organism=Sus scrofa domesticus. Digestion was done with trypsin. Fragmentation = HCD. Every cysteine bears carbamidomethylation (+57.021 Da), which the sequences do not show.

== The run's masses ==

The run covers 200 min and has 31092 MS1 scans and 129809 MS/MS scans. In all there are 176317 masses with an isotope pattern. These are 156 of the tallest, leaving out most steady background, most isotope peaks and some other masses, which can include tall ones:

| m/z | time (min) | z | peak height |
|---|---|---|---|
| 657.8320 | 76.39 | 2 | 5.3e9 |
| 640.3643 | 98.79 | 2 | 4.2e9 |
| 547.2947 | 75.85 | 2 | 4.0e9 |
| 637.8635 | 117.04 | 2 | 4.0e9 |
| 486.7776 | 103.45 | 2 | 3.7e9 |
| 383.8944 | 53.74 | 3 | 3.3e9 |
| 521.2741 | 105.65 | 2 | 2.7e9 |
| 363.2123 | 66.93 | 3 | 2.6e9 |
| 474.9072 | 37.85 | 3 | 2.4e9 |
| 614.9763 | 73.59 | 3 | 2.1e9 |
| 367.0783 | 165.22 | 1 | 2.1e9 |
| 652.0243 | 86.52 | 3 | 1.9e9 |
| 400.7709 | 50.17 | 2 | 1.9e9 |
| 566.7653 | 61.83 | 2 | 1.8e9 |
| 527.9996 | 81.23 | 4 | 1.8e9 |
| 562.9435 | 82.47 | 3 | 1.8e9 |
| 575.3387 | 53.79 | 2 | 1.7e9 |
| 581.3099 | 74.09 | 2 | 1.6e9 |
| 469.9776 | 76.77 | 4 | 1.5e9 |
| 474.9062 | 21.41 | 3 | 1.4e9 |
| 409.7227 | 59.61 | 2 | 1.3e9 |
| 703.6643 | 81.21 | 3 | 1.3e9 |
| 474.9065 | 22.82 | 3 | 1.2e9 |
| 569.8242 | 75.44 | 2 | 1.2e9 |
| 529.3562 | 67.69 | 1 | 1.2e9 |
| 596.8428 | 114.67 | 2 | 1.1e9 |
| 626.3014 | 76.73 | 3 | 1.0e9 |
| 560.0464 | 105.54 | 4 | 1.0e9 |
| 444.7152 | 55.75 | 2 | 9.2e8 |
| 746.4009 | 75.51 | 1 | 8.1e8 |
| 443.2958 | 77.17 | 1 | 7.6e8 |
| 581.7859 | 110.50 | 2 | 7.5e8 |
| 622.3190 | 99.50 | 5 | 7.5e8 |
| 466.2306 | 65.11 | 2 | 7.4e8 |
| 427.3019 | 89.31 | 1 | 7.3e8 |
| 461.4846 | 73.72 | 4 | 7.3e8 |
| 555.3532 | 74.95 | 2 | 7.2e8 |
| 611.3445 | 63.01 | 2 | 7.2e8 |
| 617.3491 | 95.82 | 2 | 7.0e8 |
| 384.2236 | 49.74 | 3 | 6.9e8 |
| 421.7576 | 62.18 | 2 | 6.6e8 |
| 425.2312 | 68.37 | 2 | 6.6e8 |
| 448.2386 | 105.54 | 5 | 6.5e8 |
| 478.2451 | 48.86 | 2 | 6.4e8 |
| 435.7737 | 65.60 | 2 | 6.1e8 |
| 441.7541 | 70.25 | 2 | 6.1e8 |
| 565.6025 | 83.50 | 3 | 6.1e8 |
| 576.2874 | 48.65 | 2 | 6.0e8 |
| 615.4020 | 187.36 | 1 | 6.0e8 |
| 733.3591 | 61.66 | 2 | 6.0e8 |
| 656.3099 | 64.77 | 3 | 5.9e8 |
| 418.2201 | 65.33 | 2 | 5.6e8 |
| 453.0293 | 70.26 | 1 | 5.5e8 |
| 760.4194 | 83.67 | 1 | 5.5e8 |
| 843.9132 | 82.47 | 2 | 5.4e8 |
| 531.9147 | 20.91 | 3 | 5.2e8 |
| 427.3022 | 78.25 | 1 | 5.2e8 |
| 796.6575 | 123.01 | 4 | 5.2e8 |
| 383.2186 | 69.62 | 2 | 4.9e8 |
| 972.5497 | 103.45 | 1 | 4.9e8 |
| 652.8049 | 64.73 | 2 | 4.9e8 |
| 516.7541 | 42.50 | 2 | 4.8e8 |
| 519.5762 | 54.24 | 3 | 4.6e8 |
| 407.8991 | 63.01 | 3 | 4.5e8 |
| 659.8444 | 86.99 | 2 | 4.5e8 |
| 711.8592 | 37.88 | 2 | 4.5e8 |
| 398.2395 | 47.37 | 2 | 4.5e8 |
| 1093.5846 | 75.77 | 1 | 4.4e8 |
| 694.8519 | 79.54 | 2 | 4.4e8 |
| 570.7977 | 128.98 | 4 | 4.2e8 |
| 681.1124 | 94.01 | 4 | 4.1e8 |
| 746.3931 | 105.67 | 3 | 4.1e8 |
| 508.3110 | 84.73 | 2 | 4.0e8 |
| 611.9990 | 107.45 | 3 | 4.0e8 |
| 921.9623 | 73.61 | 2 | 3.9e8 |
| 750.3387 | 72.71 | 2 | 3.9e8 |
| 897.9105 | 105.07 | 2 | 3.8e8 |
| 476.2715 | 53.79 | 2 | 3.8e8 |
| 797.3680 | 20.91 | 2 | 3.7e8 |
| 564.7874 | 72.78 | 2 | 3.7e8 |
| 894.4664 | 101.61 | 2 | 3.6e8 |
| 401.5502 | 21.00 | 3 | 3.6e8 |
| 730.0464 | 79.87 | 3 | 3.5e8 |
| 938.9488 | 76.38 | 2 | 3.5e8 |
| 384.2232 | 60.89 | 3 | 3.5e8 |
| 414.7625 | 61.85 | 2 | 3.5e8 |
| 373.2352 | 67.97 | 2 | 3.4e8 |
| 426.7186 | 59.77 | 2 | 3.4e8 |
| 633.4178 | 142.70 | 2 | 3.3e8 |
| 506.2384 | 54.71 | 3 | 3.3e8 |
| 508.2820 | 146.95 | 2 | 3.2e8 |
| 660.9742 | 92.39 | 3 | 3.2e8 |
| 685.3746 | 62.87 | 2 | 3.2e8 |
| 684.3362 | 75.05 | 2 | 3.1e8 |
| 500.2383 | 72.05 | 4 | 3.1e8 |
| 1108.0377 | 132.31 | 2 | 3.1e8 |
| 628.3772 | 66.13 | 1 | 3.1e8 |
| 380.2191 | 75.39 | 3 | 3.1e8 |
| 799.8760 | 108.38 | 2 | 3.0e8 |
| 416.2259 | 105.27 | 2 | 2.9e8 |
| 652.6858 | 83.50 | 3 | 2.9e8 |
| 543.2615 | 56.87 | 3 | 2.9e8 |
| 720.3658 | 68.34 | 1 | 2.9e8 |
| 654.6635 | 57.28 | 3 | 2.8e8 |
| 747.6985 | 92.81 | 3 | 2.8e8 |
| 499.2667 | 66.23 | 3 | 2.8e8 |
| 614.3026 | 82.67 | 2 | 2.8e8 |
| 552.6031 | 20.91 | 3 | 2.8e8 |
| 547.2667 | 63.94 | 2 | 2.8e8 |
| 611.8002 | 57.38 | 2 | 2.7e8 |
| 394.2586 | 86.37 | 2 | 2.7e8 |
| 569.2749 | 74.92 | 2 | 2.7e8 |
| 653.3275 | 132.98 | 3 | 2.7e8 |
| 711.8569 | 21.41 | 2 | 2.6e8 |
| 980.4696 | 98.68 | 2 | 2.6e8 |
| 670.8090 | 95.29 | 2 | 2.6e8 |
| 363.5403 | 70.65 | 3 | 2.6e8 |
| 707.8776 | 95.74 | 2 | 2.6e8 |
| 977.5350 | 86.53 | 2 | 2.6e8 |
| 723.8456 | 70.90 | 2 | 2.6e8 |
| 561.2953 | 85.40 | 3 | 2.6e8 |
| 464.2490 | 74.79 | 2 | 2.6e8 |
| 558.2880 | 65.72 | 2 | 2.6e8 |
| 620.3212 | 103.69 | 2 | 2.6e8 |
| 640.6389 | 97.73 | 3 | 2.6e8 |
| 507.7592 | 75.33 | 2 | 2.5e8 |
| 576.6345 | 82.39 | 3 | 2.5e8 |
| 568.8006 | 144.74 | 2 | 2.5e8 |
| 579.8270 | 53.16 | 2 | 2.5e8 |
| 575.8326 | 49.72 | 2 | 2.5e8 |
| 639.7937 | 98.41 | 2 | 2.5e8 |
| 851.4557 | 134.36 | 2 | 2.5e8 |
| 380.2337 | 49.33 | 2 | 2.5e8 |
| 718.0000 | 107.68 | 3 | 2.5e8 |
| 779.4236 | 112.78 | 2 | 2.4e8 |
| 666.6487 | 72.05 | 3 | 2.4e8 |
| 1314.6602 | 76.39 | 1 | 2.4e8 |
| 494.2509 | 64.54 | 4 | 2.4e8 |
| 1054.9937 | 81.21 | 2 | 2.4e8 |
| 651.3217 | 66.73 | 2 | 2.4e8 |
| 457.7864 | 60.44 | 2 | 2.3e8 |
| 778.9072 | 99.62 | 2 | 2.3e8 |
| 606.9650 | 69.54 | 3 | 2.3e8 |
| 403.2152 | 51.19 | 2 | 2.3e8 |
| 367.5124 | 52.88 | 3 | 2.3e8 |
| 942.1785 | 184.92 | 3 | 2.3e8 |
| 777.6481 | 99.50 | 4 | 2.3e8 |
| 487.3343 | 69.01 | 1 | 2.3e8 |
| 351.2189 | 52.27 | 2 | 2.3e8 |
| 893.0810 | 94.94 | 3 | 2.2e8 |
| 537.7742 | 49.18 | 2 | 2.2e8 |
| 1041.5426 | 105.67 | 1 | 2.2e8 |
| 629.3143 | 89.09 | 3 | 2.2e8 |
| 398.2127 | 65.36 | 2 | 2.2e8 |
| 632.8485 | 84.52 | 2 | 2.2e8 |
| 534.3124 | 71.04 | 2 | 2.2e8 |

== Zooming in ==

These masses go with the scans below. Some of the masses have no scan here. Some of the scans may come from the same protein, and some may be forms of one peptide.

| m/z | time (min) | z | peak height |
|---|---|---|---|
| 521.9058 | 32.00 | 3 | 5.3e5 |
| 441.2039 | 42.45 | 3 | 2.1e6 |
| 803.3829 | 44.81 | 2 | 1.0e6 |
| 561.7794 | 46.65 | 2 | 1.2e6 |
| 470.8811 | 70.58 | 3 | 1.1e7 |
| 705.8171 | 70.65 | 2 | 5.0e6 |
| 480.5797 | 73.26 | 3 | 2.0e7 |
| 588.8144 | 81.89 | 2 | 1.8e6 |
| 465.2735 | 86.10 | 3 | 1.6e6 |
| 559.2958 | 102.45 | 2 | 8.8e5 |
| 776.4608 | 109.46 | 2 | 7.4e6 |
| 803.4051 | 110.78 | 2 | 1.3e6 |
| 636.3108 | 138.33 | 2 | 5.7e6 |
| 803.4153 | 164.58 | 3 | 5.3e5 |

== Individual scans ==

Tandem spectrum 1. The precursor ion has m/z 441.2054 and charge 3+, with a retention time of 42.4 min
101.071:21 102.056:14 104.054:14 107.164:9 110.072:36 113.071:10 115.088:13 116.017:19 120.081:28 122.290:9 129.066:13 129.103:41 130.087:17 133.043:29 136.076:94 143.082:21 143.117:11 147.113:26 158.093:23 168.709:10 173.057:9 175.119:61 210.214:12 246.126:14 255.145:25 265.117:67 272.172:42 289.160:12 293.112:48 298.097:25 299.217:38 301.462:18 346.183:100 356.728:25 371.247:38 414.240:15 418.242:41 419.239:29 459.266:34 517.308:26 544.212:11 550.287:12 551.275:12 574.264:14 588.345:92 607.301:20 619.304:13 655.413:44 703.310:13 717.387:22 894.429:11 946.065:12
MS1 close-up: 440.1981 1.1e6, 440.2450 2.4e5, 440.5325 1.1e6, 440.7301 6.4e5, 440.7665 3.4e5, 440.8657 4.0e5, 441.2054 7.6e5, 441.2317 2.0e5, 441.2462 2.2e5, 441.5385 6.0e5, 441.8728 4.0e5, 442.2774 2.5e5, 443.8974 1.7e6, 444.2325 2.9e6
Labelled peaks: 175.119 (y1 +R), 289.160 (y3 +GG), 346.183 (y4 +G), 459.266 (y5 +L), 619.304 (y6 +C), 414.240 (b4), 574.264 (b5 +C), 703.310 (b6 +E), 158.093 (y1-NH3), 102.056 (Imm-E), 133.043 (Imm-C(cam))
Plausible peptides:
- KGIDCECLGGGR	0.99
From: 14 kDa phosphohistidine phosphatase (PHPT1, P59083)
Probable second peptide in the scan: YEAVGSVR (2+, m/z 440.73): 293.112 (b2), 418.242 (y4), 517.308 (y5), 588.345 (y6), 717.387 (y7)

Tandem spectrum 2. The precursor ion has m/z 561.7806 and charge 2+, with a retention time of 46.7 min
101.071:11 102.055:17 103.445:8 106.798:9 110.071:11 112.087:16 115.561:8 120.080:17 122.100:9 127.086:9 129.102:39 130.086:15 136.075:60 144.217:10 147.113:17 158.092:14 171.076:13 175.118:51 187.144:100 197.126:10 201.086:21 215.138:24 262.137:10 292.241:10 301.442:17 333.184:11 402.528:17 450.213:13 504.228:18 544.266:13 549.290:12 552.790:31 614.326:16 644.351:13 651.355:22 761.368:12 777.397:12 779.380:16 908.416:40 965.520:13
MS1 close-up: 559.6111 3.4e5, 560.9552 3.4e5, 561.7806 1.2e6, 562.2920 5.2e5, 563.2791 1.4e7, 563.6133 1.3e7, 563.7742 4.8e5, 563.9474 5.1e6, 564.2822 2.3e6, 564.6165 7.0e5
Labelled peaks: 147.113 (y1 +K), 262.137 (y2 +D), 450.213 (y4 +ST), 549.290 (y5 +V), 779.380 (y7 +ET), 908.416 (y8 +E), 215.138 (b2 +TL), 129.102 (y1-H2O), 130.086 (y1-NH3), 761.368 (y7-H2O), 197.126 (b2-H2O), 187.144 (a2), 102.055 (Imm-E)
Plausible peptides:
- TLEETVSTDK	0.99
From: SR-related CTD associated factor 11 (SCAF11, A0A8D0M1D6)

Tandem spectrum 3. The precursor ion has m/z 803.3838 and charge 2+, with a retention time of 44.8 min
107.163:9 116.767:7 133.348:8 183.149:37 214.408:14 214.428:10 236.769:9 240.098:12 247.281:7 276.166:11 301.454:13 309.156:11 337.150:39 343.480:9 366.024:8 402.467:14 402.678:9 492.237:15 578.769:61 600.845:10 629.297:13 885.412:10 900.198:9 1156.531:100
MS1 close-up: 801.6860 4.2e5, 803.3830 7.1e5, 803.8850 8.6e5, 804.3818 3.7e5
Labelled peaks: 276.166 (y2 +TR), 492.237 (y4 +SE), 629.297 (y5 +H), 885.412 (y7 +QQ), 1156.531 (y10 +PSS), 578.769 (y10++), 240.098 (b2 +(pyro)-QQ), 337.150 (b3 +P), 309.156 (a3)
Plausible peptides:
- (pyro)-QQPLPSSQQHSETR	0.99
From: Ubiquinone biosynthesis protein (COQ9, A0A8D0T5R2)

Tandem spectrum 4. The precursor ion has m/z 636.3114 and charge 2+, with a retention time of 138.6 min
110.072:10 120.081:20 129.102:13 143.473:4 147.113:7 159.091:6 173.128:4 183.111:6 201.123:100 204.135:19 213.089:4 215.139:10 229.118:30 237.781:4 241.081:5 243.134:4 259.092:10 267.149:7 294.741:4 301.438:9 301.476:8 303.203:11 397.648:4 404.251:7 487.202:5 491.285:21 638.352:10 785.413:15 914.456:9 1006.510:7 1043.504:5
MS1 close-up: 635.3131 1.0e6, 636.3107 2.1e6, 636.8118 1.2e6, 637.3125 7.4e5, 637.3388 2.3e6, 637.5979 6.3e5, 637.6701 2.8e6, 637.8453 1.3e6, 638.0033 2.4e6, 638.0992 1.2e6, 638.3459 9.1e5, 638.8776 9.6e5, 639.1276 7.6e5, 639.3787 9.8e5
Labelled peaks: 147.113 (y1 +K), 204.135 (y2 +G), 303.203 (y3 +V), 404.251 (y4 +T), 491.285 (y5 +S), 638.352 (y6 +F), 785.413 (y7 +F), 914.456 (y8 +E), 1043.504 (y9 +E), 229.118 (b2 +DL), 487.202 (b4 +EE), 129.102 (y1-H2O), 201.123 (a2), 215.139 (internal-LE-CO), 241.081 (internal-EE-H2O), 243.134 (internal-LE), 259.092 (internal-EE), 120.081 (Imm-F)
Plausible peptides:
- DLEEFFSTVGK	0.99
From: RNA-binding protein 39 (RBM39, A0A287BAQ0)

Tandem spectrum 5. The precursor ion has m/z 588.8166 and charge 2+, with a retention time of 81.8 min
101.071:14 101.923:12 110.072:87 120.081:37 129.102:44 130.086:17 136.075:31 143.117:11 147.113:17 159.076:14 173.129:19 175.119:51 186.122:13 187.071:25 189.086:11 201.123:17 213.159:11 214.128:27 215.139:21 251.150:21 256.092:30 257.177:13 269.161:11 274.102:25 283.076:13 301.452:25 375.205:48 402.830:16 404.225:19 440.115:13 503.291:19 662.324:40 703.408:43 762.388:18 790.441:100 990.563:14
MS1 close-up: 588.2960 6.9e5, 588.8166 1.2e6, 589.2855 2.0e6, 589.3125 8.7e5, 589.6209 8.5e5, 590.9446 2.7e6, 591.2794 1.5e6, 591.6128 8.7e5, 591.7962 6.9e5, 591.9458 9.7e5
Labelled peaks: 175.119 (y1 +R), 404.225 (y3 +TQ), 503.291 (y4 +V), 703.408 (y6 +SL), 790.441 (y7 +S), 990.563 (y9 +SL), 187.071 (b2 +AD), 274.102 (b3 +S), 256.092 (b3-H2O), 159.076 (a2), 101.071 (Imm-Q)
Plausible peptides:
- ADSLSSLVTQR	0.99
From: Laminin subunit gamma-2 (LAMC2, A0A4X1TYB6)

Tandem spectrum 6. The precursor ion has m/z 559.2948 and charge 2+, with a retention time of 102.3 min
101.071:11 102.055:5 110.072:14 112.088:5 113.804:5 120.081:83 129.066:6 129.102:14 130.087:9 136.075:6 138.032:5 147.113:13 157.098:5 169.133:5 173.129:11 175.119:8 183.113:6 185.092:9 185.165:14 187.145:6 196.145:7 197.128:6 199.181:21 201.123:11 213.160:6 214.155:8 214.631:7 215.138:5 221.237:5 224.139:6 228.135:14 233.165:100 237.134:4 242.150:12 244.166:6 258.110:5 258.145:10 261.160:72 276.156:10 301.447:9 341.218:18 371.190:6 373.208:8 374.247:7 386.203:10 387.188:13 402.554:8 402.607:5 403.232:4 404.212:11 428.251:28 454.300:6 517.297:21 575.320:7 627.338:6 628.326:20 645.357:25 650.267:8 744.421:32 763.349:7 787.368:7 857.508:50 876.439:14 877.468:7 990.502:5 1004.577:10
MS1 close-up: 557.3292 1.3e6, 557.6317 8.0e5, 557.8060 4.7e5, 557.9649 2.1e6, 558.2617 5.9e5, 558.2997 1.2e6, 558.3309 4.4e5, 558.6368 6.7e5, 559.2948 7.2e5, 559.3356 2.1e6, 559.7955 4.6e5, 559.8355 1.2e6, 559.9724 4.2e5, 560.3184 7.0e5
Labelled peaks: 147.113 (y1 +K), 645.357 (y6), 876.439 (y9 +SGS), 242.150 (b2 +QL), 386.203 (b4 +SG), 129.102 (y1-H2O), 130.087 (y1-NH3), 628.326 (y6-NH3), 224.139 (b2-H2O), 101.071 (a1), 214.155 (a2), 258.145 (internal-LSG)
Plausible peptides:
- QLSGSSPSLNK	0.95
From: FRY microtubule binding protein (A0A8D1HSK2)

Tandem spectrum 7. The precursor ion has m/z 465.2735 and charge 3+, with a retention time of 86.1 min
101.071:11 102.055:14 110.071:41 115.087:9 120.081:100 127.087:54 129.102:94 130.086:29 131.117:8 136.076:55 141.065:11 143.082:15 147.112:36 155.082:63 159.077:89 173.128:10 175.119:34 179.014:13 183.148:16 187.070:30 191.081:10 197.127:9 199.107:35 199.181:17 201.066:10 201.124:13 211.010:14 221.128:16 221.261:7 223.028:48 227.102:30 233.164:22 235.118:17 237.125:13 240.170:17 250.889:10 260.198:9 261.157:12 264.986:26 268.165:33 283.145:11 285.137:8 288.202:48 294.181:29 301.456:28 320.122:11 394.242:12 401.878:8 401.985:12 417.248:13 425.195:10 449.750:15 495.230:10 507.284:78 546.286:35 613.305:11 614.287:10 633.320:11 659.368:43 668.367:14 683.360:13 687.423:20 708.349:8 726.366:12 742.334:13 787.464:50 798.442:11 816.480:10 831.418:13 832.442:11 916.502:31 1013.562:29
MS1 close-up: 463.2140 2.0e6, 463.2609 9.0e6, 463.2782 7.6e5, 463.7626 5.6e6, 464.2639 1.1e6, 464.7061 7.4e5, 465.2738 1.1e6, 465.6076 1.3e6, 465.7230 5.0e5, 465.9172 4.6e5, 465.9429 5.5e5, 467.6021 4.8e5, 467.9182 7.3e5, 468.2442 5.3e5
Labelled peaks: 175.119 (y1 +R), 288.202 (y2 +L), 417.248 (y3 +E), 546.286 (y4 +E), 659.368 (y5 +I), 787.464 (y6 +K), 394.242 (y6++), 916.502 (y7 +E), 1013.562 (y8 +P), 507.284 (y8++), 155.082 (b2 +GP), 268.165 (b3 +I), 449.750 (y7-H2O++), 127.087 (a2), 240.170 (a3), 726.366 (internal-PEKIEE), 102.055 (Imm-E)
Plausible peptides:
- GPIIPEKIEELR	0.99
From: Neurobeachin like 1 (A0A8D1GDY9)

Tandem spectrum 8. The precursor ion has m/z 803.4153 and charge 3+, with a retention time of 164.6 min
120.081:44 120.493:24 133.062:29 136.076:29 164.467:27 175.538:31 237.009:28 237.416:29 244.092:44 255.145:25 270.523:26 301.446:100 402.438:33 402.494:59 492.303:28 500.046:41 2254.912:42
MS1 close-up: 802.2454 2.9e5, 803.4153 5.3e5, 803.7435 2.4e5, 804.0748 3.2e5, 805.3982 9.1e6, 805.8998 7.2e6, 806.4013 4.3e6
Labelled peaks: none made
Plausible peptides: no reliable match

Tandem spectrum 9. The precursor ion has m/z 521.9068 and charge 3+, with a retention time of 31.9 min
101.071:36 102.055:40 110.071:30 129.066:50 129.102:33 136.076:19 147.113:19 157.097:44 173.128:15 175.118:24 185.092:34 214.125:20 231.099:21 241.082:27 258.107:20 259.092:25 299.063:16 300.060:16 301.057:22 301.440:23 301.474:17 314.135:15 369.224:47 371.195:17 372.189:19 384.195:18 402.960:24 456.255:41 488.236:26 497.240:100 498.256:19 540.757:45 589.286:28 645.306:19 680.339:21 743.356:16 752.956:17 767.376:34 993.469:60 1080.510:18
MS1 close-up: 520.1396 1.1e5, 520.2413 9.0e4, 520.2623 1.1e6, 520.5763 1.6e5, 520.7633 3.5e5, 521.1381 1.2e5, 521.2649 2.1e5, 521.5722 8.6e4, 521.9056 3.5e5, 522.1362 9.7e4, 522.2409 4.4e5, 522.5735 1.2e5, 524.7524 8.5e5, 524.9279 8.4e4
Labelled peaks: 175.118 (y1 +R), 369.224 (y3 +PP), 456.255 (y4 +S), 680.339 (y6 +SH), 767.376 (y7 +S), 384.195 (y7++), 993.469 (y9 +PE), 497.240 (y9++), 1080.510 (y10 +S), 540.757 (y10++), 589.286 (y11++ +P), 129.066 (b2 +GA), 258.107 (b3 +E), 488.236 (y9-H2O++), 101.071 (a2), 157.097 (internal-PS-CO), 185.092 (internal-PS), 231.099 (internal-EE-CO), 241.082 (internal-EE-H2O), 259.092 (internal-EE), 314.135 (internal-EPS), 102.055 (Imm-E), 110.071 (Imm-H)
Plausible peptides:
- GAEEPSPESSHSPPR	0.99
From: Ubiquinone biosynthesis protein (COQ9, A0A8D0T5R2)

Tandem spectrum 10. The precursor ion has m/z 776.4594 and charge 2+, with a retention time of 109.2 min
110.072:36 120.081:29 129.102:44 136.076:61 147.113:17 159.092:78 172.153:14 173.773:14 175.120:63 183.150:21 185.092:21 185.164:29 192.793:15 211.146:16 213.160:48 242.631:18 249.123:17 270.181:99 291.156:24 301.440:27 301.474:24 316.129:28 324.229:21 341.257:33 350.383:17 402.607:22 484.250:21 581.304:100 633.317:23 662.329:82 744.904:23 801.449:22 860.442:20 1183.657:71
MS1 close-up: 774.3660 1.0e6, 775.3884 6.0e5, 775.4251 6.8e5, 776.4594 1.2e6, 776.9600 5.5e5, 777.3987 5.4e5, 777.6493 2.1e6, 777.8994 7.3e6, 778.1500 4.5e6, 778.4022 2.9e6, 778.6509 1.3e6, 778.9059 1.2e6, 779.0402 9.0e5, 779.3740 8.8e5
Labelled peaks: 147.113 (y1 +K), 633.317 (y6), 860.442 (y8 +VQ), 1183.657 (y11 +PII), 213.160 (b2 +VL), 270.181 (b3 +G), 129.102 (y1-H2O), 185.164 (a2), 324.229 (internal-PII)
Plausible peptides:
- VLGVPIIVQASQAEK	0.85
From: RNA-binding protein 39 (RBM39, A0A287BAQ0)

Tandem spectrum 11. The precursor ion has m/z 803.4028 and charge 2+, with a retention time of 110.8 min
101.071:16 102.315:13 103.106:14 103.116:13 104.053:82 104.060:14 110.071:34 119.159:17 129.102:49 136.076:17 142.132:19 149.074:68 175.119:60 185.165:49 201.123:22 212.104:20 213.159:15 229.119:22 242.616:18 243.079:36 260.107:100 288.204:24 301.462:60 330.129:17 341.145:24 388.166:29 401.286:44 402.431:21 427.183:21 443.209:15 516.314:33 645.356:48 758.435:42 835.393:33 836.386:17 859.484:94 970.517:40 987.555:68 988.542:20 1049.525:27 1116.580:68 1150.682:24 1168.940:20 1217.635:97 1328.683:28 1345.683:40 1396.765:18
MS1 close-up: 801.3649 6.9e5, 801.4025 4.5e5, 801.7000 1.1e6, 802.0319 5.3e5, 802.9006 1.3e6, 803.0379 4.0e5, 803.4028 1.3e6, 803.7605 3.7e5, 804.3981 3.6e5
Labelled peaks: 175.119 (y1 +R), 288.204 (y2 +L), 401.286 (y3 +I), 516.314 (y4 +D), 645.356 (y5 +E), 758.435 (y6 +L), 859.484 (y7 +T), 987.555 (y8 +Q), 1116.580 (y9 +E), 1217.635 (y10 +T), 1345.683 (y11 +Q), 260.107 (b2 +MQ), 388.166 (b3 +Q), 970.517 (y8-NH3), 1328.683 (y11-NH3), 243.079 (b2-NH3), 201.123 (internal-DI-CO), 229.119 (internal-DI), 101.071 (Imm-Q), 104.053 (Imm-M)
Plausible peptides:
- MQQTEQTLEDILR via the M+1 peak	0.99
From: Laminin subunit gamma-2 (LAMC2, A0A4X1TYB6)

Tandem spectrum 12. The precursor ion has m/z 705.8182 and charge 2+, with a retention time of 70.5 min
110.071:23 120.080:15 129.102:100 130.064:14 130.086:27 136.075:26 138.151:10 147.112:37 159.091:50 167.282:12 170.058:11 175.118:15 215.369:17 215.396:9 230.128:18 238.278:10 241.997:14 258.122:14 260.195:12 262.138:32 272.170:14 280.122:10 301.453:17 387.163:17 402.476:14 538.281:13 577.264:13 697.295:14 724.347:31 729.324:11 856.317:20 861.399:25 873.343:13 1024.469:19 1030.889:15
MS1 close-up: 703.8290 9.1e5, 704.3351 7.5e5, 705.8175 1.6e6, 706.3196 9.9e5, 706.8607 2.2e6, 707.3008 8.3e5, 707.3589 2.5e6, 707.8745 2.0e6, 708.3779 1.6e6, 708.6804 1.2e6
Labelled peaks: 147.112 (y1 +K), 262.138 (y2 +D), 538.281 (y4 +IY), 724.347 (y6 +AD), 861.399 (y7 +H), 1024.469 (y8 +Y), 577.264 (y9++ +E), 258.122 (b2 +WA), 387.163 (b3 +E), 873.343 (b7), 129.102 (y1-H2O), 130.086 (y1-NH3), 230.128 (a2), 110.071 (Imm-H), 136.075 (Imm-Y), 159.091 (Imm-W)
Plausible peptides:
- WAEYHADIYDK	0.99
From: 14 kDa phosphohistidine phosphatase (PHPT1, P59083)

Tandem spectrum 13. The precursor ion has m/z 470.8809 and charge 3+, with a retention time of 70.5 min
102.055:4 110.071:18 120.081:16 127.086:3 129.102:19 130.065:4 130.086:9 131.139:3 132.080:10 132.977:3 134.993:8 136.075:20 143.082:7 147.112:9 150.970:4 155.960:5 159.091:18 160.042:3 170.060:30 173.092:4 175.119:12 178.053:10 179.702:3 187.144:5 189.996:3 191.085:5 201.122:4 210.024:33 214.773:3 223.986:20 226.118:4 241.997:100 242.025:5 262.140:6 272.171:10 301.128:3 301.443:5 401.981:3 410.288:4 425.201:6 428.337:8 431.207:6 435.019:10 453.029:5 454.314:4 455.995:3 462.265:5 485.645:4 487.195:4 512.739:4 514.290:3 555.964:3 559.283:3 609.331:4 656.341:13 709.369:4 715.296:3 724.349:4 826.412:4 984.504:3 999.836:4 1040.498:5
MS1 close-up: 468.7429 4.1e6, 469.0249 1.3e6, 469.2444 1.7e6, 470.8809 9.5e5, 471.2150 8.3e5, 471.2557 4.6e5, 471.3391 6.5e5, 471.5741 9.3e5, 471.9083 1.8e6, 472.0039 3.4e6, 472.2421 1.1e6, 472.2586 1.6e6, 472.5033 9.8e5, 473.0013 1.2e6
The same neutral mass as scan 12, at another charge and at about the same time. Recurring here: that scan's y1, y2 and y6.
Labelled peaks: 147.112 (y1 +K), 262.140 (y2 +D), 425.201 (y3 +Y), 724.349 (y6 +ADI), 431.207 (y7++ +H), 512.739 (y8++ +Y), 129.102 (y1-H2O), 130.086 (y1-NH3), 102.055 (Imm-E), 110.071 (Imm-H), 136.075 (Imm-Y), 159.091 (Imm-W)
Plausible peptides:
- WAEYHADIYDK	0.99
From: 14 kDa phosphohistidine phosphatase (PHPT1, P59083)

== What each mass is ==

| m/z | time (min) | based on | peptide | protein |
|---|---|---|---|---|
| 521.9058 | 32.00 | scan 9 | GAEEPSPESSHSPPR | COQ9 |
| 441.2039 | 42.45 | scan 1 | KGIDCECLGGGR | PHPT1 |
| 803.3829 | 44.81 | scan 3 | (pyro)-QQPLPSSQQHSETR | COQ9 |
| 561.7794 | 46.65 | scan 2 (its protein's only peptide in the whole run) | TLEETVSTDK | SCAF11 (rests on one peptide) |
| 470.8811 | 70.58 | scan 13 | WAEYHADIYDK | PHPT1 |
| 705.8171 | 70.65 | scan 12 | WAEYHADIYDK | PHPT1 |
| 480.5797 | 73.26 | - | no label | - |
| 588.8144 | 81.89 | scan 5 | ADSLSSLVTQR | LAMC2 |
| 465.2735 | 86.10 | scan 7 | GPIIPEKIEELR | Neurobeachin like 1 (A0A8D1GDY9) |
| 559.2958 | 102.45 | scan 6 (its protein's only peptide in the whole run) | QLSGSSPSLNK | FRY microtubule binding protein (A0A8D1HSK2) (rests on one peptide) |
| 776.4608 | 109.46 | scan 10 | VLGVPIIVQASQAEK | RBM39 |
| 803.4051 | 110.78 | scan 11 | MQQTEQTLEDILR via the M+1 peak | LAMC2 |
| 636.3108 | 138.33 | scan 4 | DLEEFFSTVGK | RBM39 |
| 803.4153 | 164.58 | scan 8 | no label | - |

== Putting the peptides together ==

- Scans 1, 12 and 13: 2 peptides of 14 kDa phosphohistidine phosphatase (PHPT1, P59083). These scans cover residues 50-60 and 68-79 of its 126 residues.
- Scans 3 and 9: 2 peptides of Ubiquinone biosynthesis protein (COQ9, A0A8D0T5R2). These scans cover residues 52-80 of its 422 residues.
- Scans 4 and 10: 2 peptides of RNA-binding protein 39 (RBM39, A0A287BAQ0). These scans cover residues 168-178 and 218-232 of its 530 residues.
- Scans 5 and 11: 2 peptides of Laminin subunit gamma-2 (LAMC2, A0A4X1TYB6). These scans cover residues 654-666 and 876-886 of its 1191 residues.